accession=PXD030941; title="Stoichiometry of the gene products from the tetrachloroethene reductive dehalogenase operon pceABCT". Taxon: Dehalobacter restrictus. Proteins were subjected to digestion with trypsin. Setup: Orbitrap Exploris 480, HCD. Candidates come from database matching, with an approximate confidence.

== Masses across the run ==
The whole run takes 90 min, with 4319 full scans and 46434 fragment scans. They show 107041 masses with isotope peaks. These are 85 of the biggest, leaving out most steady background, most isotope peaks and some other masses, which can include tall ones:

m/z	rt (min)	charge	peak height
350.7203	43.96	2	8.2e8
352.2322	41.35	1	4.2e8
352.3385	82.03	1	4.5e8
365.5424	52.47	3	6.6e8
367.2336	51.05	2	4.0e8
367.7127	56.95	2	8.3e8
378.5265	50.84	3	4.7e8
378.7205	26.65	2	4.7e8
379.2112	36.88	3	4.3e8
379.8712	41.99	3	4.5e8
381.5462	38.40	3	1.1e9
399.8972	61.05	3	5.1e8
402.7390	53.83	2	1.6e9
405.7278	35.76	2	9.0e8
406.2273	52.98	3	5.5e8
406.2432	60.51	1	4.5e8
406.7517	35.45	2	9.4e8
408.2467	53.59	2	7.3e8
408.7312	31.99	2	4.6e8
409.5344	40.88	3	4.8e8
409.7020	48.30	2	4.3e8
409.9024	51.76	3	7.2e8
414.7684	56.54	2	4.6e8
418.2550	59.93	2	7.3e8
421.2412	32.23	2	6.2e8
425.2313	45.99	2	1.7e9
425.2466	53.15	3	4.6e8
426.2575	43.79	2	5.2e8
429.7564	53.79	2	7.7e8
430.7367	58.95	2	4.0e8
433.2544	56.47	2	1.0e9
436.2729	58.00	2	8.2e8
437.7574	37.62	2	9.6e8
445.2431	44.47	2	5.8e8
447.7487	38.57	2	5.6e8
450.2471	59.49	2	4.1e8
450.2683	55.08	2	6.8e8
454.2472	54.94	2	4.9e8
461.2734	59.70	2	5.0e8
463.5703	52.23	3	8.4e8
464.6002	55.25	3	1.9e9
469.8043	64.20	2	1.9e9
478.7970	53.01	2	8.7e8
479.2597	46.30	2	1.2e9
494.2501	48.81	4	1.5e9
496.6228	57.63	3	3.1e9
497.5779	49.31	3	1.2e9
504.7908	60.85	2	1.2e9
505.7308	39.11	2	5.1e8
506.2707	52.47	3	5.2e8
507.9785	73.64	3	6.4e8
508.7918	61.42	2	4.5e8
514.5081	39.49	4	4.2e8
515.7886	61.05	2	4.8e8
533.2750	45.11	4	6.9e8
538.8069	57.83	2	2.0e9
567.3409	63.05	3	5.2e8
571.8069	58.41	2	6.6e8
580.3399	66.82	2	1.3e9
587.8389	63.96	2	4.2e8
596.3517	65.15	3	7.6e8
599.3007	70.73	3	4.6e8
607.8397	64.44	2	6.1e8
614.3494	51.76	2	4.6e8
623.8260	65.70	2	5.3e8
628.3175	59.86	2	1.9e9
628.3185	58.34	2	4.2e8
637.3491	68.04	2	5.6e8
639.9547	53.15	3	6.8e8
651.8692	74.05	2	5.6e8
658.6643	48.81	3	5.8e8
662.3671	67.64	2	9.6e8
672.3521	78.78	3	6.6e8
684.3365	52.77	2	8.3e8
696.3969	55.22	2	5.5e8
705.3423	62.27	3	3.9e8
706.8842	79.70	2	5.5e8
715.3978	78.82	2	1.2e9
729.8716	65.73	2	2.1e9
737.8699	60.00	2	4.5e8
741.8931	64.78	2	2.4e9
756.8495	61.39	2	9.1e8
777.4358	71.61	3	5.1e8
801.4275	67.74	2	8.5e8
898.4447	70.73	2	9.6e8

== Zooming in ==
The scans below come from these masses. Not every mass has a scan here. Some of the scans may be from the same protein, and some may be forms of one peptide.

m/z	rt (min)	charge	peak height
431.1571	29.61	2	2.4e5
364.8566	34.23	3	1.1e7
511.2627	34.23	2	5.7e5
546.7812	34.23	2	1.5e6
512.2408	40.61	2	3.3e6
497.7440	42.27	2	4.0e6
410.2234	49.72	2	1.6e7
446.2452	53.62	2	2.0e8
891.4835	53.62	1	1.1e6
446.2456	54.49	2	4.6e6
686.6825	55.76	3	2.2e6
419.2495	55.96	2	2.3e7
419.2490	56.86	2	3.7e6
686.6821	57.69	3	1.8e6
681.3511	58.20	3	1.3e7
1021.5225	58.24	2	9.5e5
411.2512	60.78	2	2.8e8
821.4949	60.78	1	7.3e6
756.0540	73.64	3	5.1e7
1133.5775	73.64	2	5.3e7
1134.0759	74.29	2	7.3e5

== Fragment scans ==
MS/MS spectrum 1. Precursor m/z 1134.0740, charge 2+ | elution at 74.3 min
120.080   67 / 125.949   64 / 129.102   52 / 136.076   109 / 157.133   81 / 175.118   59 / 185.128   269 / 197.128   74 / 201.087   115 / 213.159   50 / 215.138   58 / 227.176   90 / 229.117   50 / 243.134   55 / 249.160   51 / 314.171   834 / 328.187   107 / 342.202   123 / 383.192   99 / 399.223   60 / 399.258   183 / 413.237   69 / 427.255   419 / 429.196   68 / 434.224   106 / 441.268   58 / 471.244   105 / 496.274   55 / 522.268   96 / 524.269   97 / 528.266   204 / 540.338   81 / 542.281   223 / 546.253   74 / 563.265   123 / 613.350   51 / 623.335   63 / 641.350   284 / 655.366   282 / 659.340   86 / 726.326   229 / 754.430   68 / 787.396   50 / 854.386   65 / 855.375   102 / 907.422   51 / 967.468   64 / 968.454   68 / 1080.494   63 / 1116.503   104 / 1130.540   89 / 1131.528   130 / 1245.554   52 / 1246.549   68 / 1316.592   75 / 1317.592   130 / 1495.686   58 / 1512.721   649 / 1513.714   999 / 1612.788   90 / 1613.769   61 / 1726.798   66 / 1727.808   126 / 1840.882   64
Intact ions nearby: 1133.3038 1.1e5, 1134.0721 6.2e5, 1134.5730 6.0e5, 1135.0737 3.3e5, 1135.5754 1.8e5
Assigned peaks:
434.22 y(4)
563.27 y(5)
726.33 y(6)
855.38 y(7)
968.45 y(8)
1131.53 y(9)
1246.55 y(10)
1317.59 y(11)
1513.71 y(13)
1612.79 y(14)
1727.81 y(15)
1840.88 y(16)
185.13 b(2)
314.17 b(3)
427.26 b(4)
540.34 b(5)
655.37 b(6)
754.43 b(7)
129.10 y(1)-H2O
1495.69 y(13)-H2O
157.13 a(2)
399.26 a(4)
197.13 internal VP
201.09 internal AE
215.14 internal EI-CO
227.18 internal IL
229.12 internal LD
243.13 internal EI
328.19 internal LDV
342.20 internal ILD
383.19 internal PVAD
441.27 internal ILDV
471.24 internal EILD
546.25 internal PVADY
659.34 internal PVADYL
136.08 immonium Y
First choice: IAEILDVPVADYLQ[+0.9840]YETGEK - probable

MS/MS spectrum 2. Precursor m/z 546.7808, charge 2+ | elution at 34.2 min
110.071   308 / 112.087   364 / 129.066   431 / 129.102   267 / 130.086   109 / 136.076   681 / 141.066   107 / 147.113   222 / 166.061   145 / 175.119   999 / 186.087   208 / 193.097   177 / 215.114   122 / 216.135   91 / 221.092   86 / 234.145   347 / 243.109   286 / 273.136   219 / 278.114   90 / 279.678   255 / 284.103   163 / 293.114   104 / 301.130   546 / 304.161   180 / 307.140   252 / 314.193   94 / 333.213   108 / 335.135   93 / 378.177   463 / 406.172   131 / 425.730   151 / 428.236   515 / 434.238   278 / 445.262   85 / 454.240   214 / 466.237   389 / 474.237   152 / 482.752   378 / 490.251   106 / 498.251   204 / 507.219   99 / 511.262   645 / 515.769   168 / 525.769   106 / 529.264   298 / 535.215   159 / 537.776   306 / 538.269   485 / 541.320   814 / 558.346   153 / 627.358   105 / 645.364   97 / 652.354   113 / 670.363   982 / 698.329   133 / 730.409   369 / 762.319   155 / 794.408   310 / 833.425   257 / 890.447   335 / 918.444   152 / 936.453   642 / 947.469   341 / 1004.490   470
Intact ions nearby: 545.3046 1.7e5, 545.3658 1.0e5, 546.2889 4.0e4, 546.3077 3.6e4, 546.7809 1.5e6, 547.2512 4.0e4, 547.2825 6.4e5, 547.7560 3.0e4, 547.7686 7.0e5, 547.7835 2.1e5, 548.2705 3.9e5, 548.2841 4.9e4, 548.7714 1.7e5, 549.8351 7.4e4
Assigned peaks:
175.12 y(1)
445.26 y(3)
558.35 y(4)
425.73 y(6)++
454.24 y(7)++
482.75 y(8)++
511.26 y(9)++
129.07 b(2)
186.09 b(3)
243.11 b(4)
406.17 b(5)
535.22 b(6)
918.44 b(9)
314.19 y(2)-NH3
428.24 y(3)-NH3
541.32 y(4)-NH3
670.36 y(5)-NH3
833.43 y(6)-NH3
890.45 y(7)-NH3
947.47 y(8)-NH3
474.24 y(8)-NH3++
1004.49 y(9)-NH3
215.11 a(4)
378.18 a(5)
507.22 a(6)
537.78 precursor-H2O++
538.27 precursor-NH3++
193.10 internal GY-CO
221.09 internal GY
278.11 internal GGY
293.11 internal YE
335.14 internal GGGY
112.09 immonium R-NH3
136.08 immonium Y
First choice: AGGGYEINRR - confident

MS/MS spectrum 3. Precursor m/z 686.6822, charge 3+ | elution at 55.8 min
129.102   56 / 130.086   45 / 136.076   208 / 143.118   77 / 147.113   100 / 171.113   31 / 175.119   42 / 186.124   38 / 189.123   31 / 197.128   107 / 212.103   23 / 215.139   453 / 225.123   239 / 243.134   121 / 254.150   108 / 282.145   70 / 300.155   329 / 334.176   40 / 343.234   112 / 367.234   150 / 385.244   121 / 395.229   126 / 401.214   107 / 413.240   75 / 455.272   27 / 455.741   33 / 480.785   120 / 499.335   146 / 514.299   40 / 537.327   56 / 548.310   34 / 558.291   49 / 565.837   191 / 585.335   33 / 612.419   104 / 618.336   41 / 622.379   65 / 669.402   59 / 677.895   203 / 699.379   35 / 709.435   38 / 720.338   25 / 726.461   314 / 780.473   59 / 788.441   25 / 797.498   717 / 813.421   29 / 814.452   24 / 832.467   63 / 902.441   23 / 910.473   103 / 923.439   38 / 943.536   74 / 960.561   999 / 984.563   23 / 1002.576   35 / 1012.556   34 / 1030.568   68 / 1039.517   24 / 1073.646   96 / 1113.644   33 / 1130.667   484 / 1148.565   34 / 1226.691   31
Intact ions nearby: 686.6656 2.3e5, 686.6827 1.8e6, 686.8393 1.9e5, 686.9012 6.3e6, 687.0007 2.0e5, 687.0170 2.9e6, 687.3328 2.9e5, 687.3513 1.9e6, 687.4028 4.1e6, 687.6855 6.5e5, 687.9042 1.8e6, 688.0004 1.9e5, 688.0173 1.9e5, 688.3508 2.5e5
Assigned peaks:
175.12 y(1)
401.21 y(3)
514.30 y(4)
585.34 y(5)
699.38 y(6)
813.42 y(7)
910.47 y(8)
455.74 y(8)++
1039.52 y(9)
720.34 b(6)
1148.57 b(10)
902.44 b(8)-H2O
First choice: KAEPFM[+15.9949]VTVEPNNAIPER - probable
Probable co-eluting peptide: ELGLYANIRPVK (2+), giving y(1) 147.11, b(2) 243.13, b(3) 300.16, y(3) 343.23, b(4) 413.24, y(4) 499.34, y(5) 612.42, y(6) 726.46, y(7) 797.50, y(8) 960.56, b(9) 1030.57, y(9) 1073.65, y(10) 1130.67, b(11) 1226.69

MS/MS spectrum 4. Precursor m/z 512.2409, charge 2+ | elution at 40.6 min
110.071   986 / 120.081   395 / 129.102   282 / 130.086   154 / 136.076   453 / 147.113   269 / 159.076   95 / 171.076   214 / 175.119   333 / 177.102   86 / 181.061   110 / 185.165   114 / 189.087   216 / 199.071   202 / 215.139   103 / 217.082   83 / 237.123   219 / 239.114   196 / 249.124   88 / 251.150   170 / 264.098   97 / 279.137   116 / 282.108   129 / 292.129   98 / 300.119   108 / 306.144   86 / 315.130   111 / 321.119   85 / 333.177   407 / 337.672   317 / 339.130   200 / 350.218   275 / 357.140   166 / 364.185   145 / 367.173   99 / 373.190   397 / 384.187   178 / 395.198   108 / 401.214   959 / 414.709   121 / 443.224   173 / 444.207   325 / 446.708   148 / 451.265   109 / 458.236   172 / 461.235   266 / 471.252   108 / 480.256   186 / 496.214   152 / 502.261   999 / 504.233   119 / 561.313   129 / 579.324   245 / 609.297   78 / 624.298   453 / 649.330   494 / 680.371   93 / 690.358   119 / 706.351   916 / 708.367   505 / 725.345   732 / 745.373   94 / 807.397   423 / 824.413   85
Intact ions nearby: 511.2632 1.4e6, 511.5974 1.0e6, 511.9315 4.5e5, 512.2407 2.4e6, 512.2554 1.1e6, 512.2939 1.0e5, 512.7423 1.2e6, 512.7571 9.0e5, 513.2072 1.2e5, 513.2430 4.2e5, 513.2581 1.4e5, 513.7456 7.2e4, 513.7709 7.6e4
Assigned peaks:
175.12 y(1)
401.21 y(3)
502.26 y(4)
649.33 y(5)
706.35 y(6)
807.40 y(7)
217.08 b(2)
384.19 y(3)-NH3
395.20 y(7)-H2O++
199.07 b(2)-H2O
300.12 b(3)-H2O
357.14 b(4)-H2O
189.09 a(2)
306.14 internal TGF
120.08 immonium F
First choice: ESTGFTPER - confident
Probable co-eluting peptide: VLHTQEVTYQGEK (3+), giving y(1) 147.11, y(3) 333.18, b(3) 350.22, b(4) 451.27, y(4) 461.24, b(5) 579.32, y(5) 624.30, b(6) 708.37, y(6) 725.35, y(7) 824.41

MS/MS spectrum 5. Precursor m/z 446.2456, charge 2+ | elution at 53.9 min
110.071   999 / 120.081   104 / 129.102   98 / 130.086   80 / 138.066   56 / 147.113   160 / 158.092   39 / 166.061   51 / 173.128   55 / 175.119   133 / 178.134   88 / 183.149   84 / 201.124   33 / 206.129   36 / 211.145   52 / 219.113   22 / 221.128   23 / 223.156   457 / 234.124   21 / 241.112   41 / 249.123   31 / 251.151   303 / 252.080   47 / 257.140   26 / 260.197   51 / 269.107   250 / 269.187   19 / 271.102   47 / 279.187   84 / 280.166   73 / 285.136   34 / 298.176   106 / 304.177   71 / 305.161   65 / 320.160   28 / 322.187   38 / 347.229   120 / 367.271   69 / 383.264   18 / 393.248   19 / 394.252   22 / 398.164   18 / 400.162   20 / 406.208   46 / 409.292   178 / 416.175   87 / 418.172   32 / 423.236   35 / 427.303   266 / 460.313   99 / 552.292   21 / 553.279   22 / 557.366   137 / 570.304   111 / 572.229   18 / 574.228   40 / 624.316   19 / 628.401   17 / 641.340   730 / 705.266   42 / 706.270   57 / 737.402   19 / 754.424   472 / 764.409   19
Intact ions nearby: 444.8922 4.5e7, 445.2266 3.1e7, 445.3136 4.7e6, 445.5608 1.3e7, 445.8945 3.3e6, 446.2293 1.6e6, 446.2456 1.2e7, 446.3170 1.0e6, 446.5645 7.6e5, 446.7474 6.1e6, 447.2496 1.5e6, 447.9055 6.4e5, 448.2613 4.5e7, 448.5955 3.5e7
Assigned peaks:
175.12 y(1)
423.24 y(3)
641.34 y(5)
754.42 y(6)
251.15 b(2)
322.19 b(3)
570.30 b(5)
158.09 y(1)-NH3
305.16 y(2)-NH3
406.21 y(3)-NH3
553.28 y(4)-NH3
624.32 y(5)-NH3
737.40 y(6)-NH3
304.18 b(3)-H2O
552.29 b(5)-H2O
223.16 a(2)
219.11 internal AF
221.13 internal FT-CO
249.12 internal FT
320.16 internal AFT
110.07 immonium H
120.08 immonium F
First choice: HLAFTFR - confident
Probable co-eluting peptide: MHFSSDAPLSIK (3+), giving y(1) 147.11, y(2) 260.20, b(2) 269.11, y(3) 347.23, b(3) 416.18, y(4) 460.31, y(5) 557.37, y(6) 628.40, b(6) 705.27

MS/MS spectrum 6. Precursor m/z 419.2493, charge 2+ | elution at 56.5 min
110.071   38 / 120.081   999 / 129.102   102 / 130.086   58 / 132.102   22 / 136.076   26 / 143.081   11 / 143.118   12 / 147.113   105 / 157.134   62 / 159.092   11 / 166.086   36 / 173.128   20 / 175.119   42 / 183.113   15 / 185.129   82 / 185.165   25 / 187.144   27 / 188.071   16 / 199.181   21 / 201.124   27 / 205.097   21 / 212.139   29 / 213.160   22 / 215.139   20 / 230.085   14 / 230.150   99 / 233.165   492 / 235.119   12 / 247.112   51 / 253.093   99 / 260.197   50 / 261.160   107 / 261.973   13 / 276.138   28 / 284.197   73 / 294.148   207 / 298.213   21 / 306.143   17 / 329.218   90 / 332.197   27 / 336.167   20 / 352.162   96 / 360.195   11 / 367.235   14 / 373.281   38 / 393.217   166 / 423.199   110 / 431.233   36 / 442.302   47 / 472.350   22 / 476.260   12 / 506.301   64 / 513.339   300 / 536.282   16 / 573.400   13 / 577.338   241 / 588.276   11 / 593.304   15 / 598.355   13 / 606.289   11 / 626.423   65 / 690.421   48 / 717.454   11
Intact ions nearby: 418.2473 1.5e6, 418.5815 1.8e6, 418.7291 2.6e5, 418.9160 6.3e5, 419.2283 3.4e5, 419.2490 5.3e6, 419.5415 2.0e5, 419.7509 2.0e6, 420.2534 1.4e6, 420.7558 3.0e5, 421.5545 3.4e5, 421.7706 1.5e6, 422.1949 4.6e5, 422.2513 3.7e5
Assigned peaks:
147.11 y(1)
294.15 y(2)
393.22 y(3)
506.30 y(4)
577.34 y(5)
690.42 y(6)
261.16 b(2)
332.20 b(3)
129.10 y(1)-H2O
130.09 y(1)-NH3
230.15 y(2)-CH4SO
276.14 y(2)-H2O
329.22 y(3)-CH4SO
442.30 y(4)-CH4SO
513.34 y(5)-CH4SO
626.42 y(6)-CH4SO
233.17 a(2)
157.13 internal LA-CO
185.13 internal LA
185.17 internal IV-CO
213.16 internal IV
247.11 internal VM[+15.9949]
284.20 internal AIV
298.21 internal LAI
360.20 internal IVM[+15.9949]
431.23 internal AIVM[+15.9949]
120.08 immonium F
First choice: FLAIVM[+15.9949]K - confident
Probable co-eluting peptide: DHVAIGSTVLLK (3+), giving b(2) 253.09, y(2) 260.20, b(3) 352.16, y(3) 373.28, b(4) 423.20, y(4) 472.35, b(5) 536.28, y(5) 573.40, b(6) 593.30, y(7) 717.45

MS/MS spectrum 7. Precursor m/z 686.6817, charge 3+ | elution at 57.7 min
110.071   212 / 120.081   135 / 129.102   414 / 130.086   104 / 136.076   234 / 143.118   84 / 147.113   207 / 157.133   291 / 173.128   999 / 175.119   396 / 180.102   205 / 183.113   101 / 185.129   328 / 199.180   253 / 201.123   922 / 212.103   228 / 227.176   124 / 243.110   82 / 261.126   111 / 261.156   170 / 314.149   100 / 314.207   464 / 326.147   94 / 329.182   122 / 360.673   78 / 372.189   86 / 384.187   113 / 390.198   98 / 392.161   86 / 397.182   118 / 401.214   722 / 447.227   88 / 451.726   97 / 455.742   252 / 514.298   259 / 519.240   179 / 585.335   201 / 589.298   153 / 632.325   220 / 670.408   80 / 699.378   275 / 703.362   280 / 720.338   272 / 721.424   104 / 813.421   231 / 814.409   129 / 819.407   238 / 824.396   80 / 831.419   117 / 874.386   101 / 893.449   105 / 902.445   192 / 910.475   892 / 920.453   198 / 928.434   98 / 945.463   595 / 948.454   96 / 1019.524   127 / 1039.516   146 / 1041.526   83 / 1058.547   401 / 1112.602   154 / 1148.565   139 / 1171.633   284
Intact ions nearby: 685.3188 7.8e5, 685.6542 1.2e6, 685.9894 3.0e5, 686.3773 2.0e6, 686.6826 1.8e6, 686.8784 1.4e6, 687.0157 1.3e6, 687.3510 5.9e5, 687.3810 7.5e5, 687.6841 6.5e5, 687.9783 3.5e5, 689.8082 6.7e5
The same precursor as scan 3, but 2 min later. The peaks in common include scan 3's y(3), y(4), y(5), y(6), y(7), y(8), y(8)++ and y(9).
Assigned peaks:
175.12 y(1)
401.21 y(3)
514.30 y(4)
585.34 y(5)
699.38 y(6)
813.42 y(7)
910.48 y(8)
455.74 y(8)++
1039.52 y(9)
329.18 b(3)
720.34 b(6)
360.67 b(6)++
819.41 b(7)
920.45 b(8)
1019.52 b(9)
1148.57 b(10)
384.19 y(3)-NH3
893.45 y(8)-NH3
447.23 y(8)-NH3++
183.11 b(2)-NH3
902.45 b(8)-H2O
451.73 b(8)-H2O++
326.15 internal PNN
392.16 internal PFM[+15.9949]
397.18 internal PNNA
120.08 immonium F
First choice: KAEPFM[+15.9949]VTVEPNNAIPER - confident

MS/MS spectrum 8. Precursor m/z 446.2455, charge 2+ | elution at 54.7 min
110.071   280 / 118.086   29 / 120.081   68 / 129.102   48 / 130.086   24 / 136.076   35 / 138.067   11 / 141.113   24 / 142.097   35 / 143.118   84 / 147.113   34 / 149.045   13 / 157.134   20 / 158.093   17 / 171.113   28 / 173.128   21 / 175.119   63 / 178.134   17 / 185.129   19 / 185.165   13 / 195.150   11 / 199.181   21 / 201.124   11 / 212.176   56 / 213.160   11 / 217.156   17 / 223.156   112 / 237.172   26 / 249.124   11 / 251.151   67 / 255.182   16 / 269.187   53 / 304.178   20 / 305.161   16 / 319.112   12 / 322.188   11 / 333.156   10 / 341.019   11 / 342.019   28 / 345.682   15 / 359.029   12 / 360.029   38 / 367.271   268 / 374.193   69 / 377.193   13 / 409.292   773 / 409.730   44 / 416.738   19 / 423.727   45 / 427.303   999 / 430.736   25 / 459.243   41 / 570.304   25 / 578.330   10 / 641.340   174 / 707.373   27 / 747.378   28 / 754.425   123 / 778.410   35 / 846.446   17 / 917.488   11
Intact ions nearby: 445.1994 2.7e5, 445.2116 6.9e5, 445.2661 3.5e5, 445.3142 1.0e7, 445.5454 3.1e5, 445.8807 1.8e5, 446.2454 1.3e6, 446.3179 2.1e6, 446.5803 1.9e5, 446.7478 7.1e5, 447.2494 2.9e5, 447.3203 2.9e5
The same precursor as scan 5. Shared peaks include that scan's b(2), b(3), b(5), y(1), y(5) and y(6).
Assigned peaks:
175.12 y(1)
641.34 y(5)
754.43 y(6)
251.15 b(2)
322.19 b(3)
570.30 b(5)
158.09 y(1)-NH3
305.16 y(2)-NH3
304.18 b(3)-H2O
223.16 a(2)
110.07 immonium H
120.08 immonium F
First choice: HLAFTFR - confident

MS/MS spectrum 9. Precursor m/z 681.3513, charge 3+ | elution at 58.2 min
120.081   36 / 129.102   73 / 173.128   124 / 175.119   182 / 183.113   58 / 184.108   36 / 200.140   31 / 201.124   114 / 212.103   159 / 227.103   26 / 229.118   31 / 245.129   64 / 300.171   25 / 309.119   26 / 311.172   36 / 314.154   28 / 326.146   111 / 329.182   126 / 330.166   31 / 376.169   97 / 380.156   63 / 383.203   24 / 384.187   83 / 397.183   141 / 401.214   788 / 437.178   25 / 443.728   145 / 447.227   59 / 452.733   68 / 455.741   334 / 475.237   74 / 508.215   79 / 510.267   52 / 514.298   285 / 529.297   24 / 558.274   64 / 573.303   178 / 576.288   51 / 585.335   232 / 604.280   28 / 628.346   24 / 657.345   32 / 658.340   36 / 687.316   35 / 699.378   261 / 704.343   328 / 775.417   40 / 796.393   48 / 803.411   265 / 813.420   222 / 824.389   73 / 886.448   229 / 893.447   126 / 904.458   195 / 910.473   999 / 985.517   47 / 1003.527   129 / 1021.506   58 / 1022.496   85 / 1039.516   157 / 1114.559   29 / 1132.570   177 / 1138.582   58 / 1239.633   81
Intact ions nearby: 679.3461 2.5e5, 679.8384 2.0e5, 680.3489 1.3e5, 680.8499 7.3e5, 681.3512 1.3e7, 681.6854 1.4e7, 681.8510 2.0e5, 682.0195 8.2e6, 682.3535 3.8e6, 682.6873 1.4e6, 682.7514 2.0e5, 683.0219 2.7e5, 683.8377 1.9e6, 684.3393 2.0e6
Against scan 7, the neutral mass is about 15.99 Da lighter. Shared peaks include that scan's y(3), y(4), y(5), y(6), y(7), y(8), y(8)++ and y(9). Shifted by that mass: that scan's b(6) to 704.34, b(7) to 803.41, b(8) to 904.46, b(9) to 1003.53, b(10) to 1132.57.
Assigned peaks:
175.12 y(1)
401.21 y(3)
514.30 y(4)
585.34 y(5)
699.38 y(6)
813.42 y(7)
910.47 y(8)
455.74 y(8)++
1039.52 y(9)
1138.58 y(10)
1239.63 y(11)
200.14 b(2)
329.18 b(3)
573.30 b(5)
704.34 b(6)
803.41 b(7)
904.46 b(8)
452.73 b(8)++
1003.53 b(9)
1132.57 b(10)
383.20 y(3)-H2O
384.19 y(3)-NH3
796.39 y(7)-NH3
893.45 y(8)-NH3
447.23 y(8)-NH3++
1021.51 y(9)-H2O
1022.50 y(9)-NH3
183.11 b(2)-NH3
311.17 b(3)-H2O
687.32 b(6)-NH3
886.45 b(8)-H2O
443.73 b(8)-H2O++
985.52 b(9)-H2O
1114.56 b(10)-H2O
558.27 b(10)-NH3++
775.42 a(7)
173.13 internal VT-CO
184.11 internal PN-CO
201.12 internal VT
212.10 internal PN
227.10 internal EP
229.12 internal VE
245.13 internal PF
326.15 internal PNN
330.17 internal TVE
376.17 internal PFM
397.18 internal PNNA
475.24 internal PFMV
510.27 internal PNNAI
576.29 internal PFMVT
120.08 immonium F
First choice: KAEPFMVTVEPNNAIPER - confident

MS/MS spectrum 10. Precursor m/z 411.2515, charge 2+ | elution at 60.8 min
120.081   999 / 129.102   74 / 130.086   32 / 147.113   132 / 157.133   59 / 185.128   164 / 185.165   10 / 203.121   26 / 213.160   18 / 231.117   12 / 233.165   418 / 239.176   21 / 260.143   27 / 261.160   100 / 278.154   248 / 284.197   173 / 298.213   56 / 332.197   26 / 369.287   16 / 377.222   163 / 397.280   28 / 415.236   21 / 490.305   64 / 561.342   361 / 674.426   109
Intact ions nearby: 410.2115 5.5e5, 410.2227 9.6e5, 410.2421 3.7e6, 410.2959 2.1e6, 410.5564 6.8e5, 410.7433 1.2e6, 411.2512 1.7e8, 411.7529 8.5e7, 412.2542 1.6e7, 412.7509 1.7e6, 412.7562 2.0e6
Against scan 6, the neutral mass is about 16.00 Da lighter. Shared peaks include scan 6's b(2), b(3) and y(1). Shifted by that mass: scan 6's y(2) to 278.15, y(3) to 377.22, y(4) to 490.31, y(5) to 561.34, y(6) to 674.43.
Assigned peaks:
147.11 y(1)
278.15 y(2)
377.22 y(3)
490.31 y(4)
561.34 y(5)
674.43 y(6)
261.16 b(2)
332.20 b(3)
129.10 y(1)-H2O
130.09 y(1)-NH3
260.14 y(2)-H2O
233.17 a(2)
157.13 internal LA-CO
185.13 internal LA
185.17 internal IV-CO
203.12 internal VM-CO
213.16 internal IV
231.12 internal VM
284.20 internal AIV
298.21 internal LAI
397.28 internal LAIV
415.24 internal AIVM
120.08 immonium F
First choice: FLAIVMK - confident

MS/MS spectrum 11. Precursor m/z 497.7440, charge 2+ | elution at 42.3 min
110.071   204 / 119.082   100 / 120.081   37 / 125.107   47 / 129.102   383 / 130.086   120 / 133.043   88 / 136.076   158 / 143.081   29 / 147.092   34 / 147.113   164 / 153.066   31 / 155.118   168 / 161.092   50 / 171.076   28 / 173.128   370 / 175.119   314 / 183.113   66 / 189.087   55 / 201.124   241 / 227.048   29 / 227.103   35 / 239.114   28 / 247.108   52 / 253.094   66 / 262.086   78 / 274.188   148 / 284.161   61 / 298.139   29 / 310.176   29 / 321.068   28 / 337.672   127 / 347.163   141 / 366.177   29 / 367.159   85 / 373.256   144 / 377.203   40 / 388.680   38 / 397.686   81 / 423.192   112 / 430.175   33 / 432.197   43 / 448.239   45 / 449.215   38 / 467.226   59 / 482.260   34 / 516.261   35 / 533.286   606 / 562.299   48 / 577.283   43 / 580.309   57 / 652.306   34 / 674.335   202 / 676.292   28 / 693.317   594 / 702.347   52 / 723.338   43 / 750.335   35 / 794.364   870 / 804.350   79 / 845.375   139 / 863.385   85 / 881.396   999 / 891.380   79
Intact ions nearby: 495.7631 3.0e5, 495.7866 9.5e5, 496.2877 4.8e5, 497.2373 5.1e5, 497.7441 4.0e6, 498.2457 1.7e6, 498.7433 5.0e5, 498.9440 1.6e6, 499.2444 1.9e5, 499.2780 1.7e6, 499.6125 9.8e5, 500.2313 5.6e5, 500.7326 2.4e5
Assigned peaks:
175.12 y(1)
274.19 y(2)
373.26 y(3)
533.29 y(4)
693.32 y(5)
347.16 y(5)++
794.36 y(6)
397.69 y(6)++
881.40 y(7)
201.12 b(2)
516.26 y(4)-NH3
676.29 y(5)-NH3
388.68 y(6)-H2O++
863.39 y(7)-H2O
432.20 y(7)-H2O++
183.11 b(2)-H2O
284.16 b(3)-H2O
173.13 a(2)
161.09 internal ST-CO
171.08 internal ST-H2O
189.09 internal ST
262.09 internal TC[+57.0215]
321.07 internal C[+57.0215]C[+57.0215]
133.04 immonium C(cam)
First choice: LSTC[+57.0215]C[+57.0215]VVR - confident

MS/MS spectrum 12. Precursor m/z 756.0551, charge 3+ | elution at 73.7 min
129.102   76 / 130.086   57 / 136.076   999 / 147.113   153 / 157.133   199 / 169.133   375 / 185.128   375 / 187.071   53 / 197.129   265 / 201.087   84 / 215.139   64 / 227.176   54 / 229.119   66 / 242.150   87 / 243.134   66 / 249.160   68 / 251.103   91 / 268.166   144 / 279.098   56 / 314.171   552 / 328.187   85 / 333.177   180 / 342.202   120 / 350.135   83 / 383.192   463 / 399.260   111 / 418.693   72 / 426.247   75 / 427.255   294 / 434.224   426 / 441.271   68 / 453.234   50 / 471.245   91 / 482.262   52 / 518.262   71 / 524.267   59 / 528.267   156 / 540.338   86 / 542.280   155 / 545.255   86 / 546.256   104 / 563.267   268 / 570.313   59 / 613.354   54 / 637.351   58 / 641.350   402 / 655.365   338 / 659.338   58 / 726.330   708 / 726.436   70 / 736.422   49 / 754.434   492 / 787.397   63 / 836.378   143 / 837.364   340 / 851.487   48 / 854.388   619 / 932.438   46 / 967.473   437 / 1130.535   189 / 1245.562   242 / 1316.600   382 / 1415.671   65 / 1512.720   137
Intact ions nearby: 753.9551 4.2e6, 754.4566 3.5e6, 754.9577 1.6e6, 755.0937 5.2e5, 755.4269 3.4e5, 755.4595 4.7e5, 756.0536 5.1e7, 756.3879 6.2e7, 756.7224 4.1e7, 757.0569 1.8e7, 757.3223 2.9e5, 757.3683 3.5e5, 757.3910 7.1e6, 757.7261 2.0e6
Relative to scan 1, the neutral mass is about 0.99 Da lighter. Shared peaks include that scan's b(3), b(4), b(5), b(6), b(7), y(4), y(5) and y(6). Moved by the same mass: scan 1's y(7) to 854.39, y(8) to 967.47, y(9) to 1130.54, y(10) to 1245.56, y(11) to 1316.60.
Assigned peaks:
147.11 y(1)
333.18 y(3)
434.22 y(4)
563.27 y(5)
726.33 y(6)
854.39 y(7)
967.47 y(8)
1130.54 y(9)
1245.56 y(10)
1316.60 y(11)
1415.67 y(12)
1512.72 y(13)
185.13 b(2)
314.17 b(3)
427.26 b(4)
540.34 b(5)
655.37 b(6)
754.43 b(7)
851.49 b(8)
129.10 y(1)-H2O
130.09 y(1)-NH3
545.26 y(5)-H2O
836.38 y(7)-H2O
837.36 y(7)-NH3
418.69 y(7)-H2O++
637.35 b(6)-H2O
736.42 b(7)-H2O
157.13 a(2)
399.26 a(4)
726.44 a(7)
169.13 internal VP-CO
187.07 internal AD
197.13 internal VP
201.09 internal AE
215.14 internal EI-CO
227.18 internal IL
229.12 internal LD
242.15 internal LQ
243.13 internal EI
251.10 internal DY-CO
268.17 internal PVA
279.10 internal DY
328.19 internal LDV
342.20 internal ILD
350.14 internal ADY
383.19 internal PVAD
441.27 internal ILDV
471.25 internal EILD
546.26 internal PVADY
659.34 internal PVADYL
136.08 immonium Y
First choice: IAEILDVPVADYLQYETGEK - confident

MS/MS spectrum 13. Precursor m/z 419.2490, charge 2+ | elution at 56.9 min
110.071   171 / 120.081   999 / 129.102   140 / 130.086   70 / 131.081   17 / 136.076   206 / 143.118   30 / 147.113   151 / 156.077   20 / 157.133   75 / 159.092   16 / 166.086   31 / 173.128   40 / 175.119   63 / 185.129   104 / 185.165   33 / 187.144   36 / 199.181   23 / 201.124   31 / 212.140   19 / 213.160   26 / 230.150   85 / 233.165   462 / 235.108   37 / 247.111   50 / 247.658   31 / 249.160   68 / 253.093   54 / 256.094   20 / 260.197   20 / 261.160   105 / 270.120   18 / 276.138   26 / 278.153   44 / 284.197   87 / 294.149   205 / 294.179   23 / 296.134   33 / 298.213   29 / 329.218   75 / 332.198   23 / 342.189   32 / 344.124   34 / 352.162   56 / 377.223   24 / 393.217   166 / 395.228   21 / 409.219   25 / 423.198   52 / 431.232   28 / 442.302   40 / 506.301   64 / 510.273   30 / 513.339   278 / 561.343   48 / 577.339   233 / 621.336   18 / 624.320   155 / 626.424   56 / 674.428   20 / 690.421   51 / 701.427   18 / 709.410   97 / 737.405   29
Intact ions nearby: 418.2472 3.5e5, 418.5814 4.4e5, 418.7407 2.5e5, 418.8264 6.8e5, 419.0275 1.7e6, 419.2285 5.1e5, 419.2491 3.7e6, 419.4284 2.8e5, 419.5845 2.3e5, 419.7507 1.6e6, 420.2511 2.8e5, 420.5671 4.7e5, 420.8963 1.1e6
The same precursor as scan 6 and at about the same time. The peaks in common include scan 6's b(2), b(3), y(1), y(2), y(3), y(4), y(5) and y(6).
Assigned peaks:
147.11 y(1)
294.15 y(2)
393.22 y(3)
506.30 y(4)
577.34 y(5)
690.42 y(6)
261.16 b(2)
332.20 b(3)
129.10 y(1)-H2O
130.09 y(1)-NH3
230.15 y(2)-CH4SO
276.14 y(2)-H2O
329.22 y(3)-CH4SO
442.30 y(4)-CH4SO
513.34 y(5)-CH4SO
626.42 y(6)-CH4SO
233.17 a(2)
157.13 internal LA-CO
185.13 internal LA
185.17 internal IV-CO
213.16 internal IV
247.11 internal VM[+15.9949]
284.20 internal AIV
298.21 internal LAI
431.23 internal AIVM[+15.9949]
120.08 immonium F
First choice: FLAIVM[+15.9949]K - confident

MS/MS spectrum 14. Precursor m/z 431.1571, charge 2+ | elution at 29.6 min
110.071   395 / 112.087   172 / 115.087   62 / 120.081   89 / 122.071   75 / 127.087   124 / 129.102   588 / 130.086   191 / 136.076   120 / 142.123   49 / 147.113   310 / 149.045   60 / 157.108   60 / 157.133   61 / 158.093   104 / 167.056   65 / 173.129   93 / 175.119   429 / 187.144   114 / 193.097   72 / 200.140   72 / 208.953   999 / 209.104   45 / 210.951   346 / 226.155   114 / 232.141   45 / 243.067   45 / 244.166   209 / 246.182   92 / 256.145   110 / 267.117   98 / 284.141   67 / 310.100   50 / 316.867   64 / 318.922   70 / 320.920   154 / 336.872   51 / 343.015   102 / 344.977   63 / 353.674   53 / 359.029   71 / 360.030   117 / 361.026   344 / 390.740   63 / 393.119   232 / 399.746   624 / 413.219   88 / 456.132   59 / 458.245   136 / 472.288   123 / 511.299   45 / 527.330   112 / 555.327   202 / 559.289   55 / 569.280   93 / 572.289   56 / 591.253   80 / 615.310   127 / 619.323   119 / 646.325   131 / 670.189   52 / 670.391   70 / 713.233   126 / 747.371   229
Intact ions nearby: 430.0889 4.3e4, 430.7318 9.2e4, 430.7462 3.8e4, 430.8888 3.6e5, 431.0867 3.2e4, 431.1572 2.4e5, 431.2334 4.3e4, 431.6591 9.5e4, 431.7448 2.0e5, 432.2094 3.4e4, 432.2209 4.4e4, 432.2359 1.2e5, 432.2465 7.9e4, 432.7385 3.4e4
Assigned peaks: none made
First choice: not identified

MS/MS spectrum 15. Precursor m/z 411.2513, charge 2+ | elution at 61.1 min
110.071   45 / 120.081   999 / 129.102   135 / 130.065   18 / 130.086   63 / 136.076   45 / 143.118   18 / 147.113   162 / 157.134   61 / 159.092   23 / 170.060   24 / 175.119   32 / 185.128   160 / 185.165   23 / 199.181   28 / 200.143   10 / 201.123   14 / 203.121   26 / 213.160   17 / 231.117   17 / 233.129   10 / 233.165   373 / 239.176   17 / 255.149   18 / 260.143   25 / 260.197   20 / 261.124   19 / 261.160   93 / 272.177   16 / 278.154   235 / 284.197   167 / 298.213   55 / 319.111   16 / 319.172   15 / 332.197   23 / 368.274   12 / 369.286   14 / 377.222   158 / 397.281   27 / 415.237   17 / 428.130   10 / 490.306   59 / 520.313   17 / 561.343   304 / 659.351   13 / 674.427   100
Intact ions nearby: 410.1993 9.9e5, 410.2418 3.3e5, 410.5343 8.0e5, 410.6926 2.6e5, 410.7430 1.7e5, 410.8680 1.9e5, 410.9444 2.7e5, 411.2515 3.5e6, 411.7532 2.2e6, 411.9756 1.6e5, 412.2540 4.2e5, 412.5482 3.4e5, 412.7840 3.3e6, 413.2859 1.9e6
Same precursor as scan 10 and at about the same time. Shared peaks include scan 10's b(2), b(3), y(1), y(2), y(3), y(4), y(5) and y(6).
Assigned peaks:
147.11 y(1)
278.15 y(2)
377.22 y(3)
490.31 y(4)
561.34 y(5)
674.43 y(6)
261.16 b(2)
332.20 b(3)
129.10 y(1)-H2O
130.09 y(1)-NH3
260.14 y(2)-H2O
261.12 y(2)-NH3
233.17 a(2)
157.13 internal LA-CO
185.13 internal LA
185.17 internal IV-CO
203.12 internal VM-CO
213.16 internal IV
231.12 internal VM
284.20 internal AIV
298.21 internal LAI
397.28 internal LAIV
415.24 internal AIVM
120.08 immonium F
First choice: FLAIVMK - confident

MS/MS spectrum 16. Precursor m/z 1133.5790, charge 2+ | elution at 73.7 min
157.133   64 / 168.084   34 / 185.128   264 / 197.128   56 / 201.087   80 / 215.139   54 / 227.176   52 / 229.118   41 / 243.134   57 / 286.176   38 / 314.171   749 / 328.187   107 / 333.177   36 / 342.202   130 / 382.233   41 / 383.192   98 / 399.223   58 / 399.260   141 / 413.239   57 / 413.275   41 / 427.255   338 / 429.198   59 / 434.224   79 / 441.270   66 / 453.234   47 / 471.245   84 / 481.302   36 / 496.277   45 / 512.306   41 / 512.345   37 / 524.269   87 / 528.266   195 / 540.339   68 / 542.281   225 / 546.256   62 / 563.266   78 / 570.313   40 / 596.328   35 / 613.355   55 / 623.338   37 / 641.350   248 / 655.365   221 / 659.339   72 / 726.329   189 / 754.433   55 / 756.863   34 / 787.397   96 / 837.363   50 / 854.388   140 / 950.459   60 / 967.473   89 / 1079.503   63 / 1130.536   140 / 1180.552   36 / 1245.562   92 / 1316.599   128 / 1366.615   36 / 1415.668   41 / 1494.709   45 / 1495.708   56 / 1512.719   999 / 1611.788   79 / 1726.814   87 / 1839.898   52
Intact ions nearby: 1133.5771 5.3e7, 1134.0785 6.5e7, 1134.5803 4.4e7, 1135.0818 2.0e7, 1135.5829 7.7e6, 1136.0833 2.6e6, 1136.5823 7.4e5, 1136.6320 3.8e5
The same neutral mass as scan 12, at another charge and at about the same time. The peaks in common include that scan's y(6), y(7), y(8), y(9), y(10), y(11), y(12) and y(13).
Assigned peaks:
333.18 y(3)
434.22 y(4)
563.27 y(5)
726.33 y(6)
854.39 y(7)
967.47 y(8)
1130.54 y(9)
1245.56 y(10)
1316.60 y(11)
1415.67 y(12)
1512.72 y(13)
756.86 y(13)++
1611.79 y(14)
1726.81 y(15)
1839.90 y(16)
185.13 b(2)
314.17 b(3)
427.26 b(4)
540.34 b(5)
655.37 b(6)
754.43 b(7)
837.36 y(7)-NH3
1494.71 y(13)-H2O
157.13 a(2)
286.18 a(3)
399.26 a(4)
512.35 a(5)
197.13 internal VP
201.09 internal AE
215.14 internal EI-CO
227.18 internal IL
229.12 internal LD
243.13 internal EI
328.19 internal LDV
342.20 internal ILD
383.19 internal PVAD
441.27 internal ILDV
471.25 internal EILD
546.26 internal PVADY
659.34 internal PVADYL
1495.71 y(13)-H2O 13C
First choice: IAEILDVPVADYLQYETGEK - confident

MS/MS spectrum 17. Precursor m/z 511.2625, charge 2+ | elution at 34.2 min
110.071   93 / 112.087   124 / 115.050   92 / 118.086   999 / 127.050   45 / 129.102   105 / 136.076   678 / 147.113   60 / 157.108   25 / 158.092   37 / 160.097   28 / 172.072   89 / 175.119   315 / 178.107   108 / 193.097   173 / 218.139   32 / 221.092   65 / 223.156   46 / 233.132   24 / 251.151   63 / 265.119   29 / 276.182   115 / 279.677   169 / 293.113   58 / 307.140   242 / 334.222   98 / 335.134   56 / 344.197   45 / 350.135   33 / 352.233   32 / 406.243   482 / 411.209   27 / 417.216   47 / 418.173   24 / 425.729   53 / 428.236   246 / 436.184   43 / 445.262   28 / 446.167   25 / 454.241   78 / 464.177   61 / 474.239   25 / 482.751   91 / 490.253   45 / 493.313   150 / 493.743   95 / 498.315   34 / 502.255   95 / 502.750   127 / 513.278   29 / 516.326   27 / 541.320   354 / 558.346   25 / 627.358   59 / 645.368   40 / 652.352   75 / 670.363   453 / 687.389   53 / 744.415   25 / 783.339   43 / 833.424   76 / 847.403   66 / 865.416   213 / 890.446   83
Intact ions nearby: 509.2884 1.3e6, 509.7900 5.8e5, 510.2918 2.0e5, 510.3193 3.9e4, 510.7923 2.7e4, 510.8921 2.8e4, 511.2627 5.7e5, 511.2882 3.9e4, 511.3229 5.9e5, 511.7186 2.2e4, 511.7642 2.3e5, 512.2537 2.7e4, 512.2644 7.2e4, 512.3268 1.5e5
Against scan 2, this peptide measures about 71.04 Da lighter. The two peak together, so the shorter may have broken off the longer in the ion source. Recurring here: scan 2's y(1), y(3), y(4), y(6)++, y(7)++ and y(8)++. Moved by the same mass: that scan's b(3) to 115.05 (b(2) here), b(4) to 172.07 (b(3) here), b(5) to 335.13 (b(4) here), b(6) to 464.18 (b(5) here), b(9) to 847.40 (b(8) here).
Assigned peaks:
175.12 y(1)
445.26 y(3)
558.35 y(4)
279.68 y(4)++
687.39 y(5)
344.20 y(5)++
425.73 y(6)++
454.24 y(7)++
482.75 y(8)++
115.05 b(2)
172.07 b(3)
335.13 b(4)
464.18 b(5)
847.40 b(8)
157.11 y(1)-H2O
158.09 y(1)-NH3
428.24 y(3)-NH3
541.32 y(4)-NH3
670.36 y(5)-NH3
833.42 y(6)-NH3
417.22 y(6)-NH3++
890.45 y(7)-NH3
474.24 y(8)-NH3++
446.17 b(5)-H2O
307.14 a(4)
436.18 a(5)
502.26 precursor-H2O++
502.75 precursor-NH3++
193.10 internal GY-CO
221.09 internal GY
265.12 internal YE-CO
293.11 internal YE
350.14 internal GYE
513.28 internal EINR
112.09 immonium R-NH3
136.08 immonium Y
First choice: GGGYEINRR - confident

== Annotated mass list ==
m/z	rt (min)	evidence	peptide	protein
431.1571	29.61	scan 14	unknown	-
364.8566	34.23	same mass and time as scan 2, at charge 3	AGGGYEINRR	Cupin domain-containing protein (A0A857DK86)
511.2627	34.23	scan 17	GGGYEINRR	Cupin domain-containing protein (A0A857DK86)
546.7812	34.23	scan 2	AGGGYEINRR	Cupin domain-containing protein (A0A857DK86)
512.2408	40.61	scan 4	ESTGFTPER	Cupin domain-containing protein (A0A857DK86)
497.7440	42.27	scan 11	LSTC[+57.0215]C[+57.0215]VVR	Cupin domain-containing protein (A0A857DK86)
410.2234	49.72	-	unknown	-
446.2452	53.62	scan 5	HLAFTFR	Cupin domain-containing protein (A0A857DK86)
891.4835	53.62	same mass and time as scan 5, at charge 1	HLAFTFR	Cupin domain-containing protein (A0A857DK86)
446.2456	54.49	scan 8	HLAFTFR	Cupin domain-containing protein (A0A857DK86)
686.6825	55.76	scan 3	KAEPFM[+15.9949]VTVEPNNAIPER	Cupin domain-containing protein (A0A857DK86)
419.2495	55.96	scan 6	FLAIVM[+15.9949]K	Cupin domain-containing protein (A0A857DK86)
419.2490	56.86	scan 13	FLAIVM[+15.9949]K	Cupin domain-containing protein (A0A857DK86)
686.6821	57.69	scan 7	KAEPFM[+15.9949]VTVEPNNAIPER	Cupin domain-containing protein (A0A857DK86)
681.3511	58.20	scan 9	KAEPFMVTVEPNNAIPER	Cupin domain-containing protein (A0A857DK86)
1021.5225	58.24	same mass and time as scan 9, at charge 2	KAEPFMVTVEPNNAIPER	Cupin domain-containing protein (A0A857DK86)
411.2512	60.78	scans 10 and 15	FLAIVMK	Cupin domain-containing protein (A0A857DK86)
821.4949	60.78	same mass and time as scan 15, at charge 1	FLAIVMK	Cupin domain-containing protein (A0A857DK86)
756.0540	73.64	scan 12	IAEILDVPVADYLQYETGEK	Cupin domain-containing protein (A0A857DK86)
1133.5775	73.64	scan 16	IAEILDVPVADYLQYETGEK	Cupin domain-containing protein (A0A857DK86)
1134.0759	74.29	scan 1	IAEILDVPVADYLQ[+0.9840]YETGEK	Cupin domain-containing protein (A0A857DK86)

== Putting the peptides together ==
- Scans 1, 2, 3, 4, 5, 6, 7, 8, 9, 10, 11, 12, 13, 15, 16 and 17: 8 peptides of Cupin domain-containing protein (GQ588_09190, A0A857DK86). These scans cover residues 17-45, 74-91, 98-104, 107-124 and 177-183 of its 183 residues.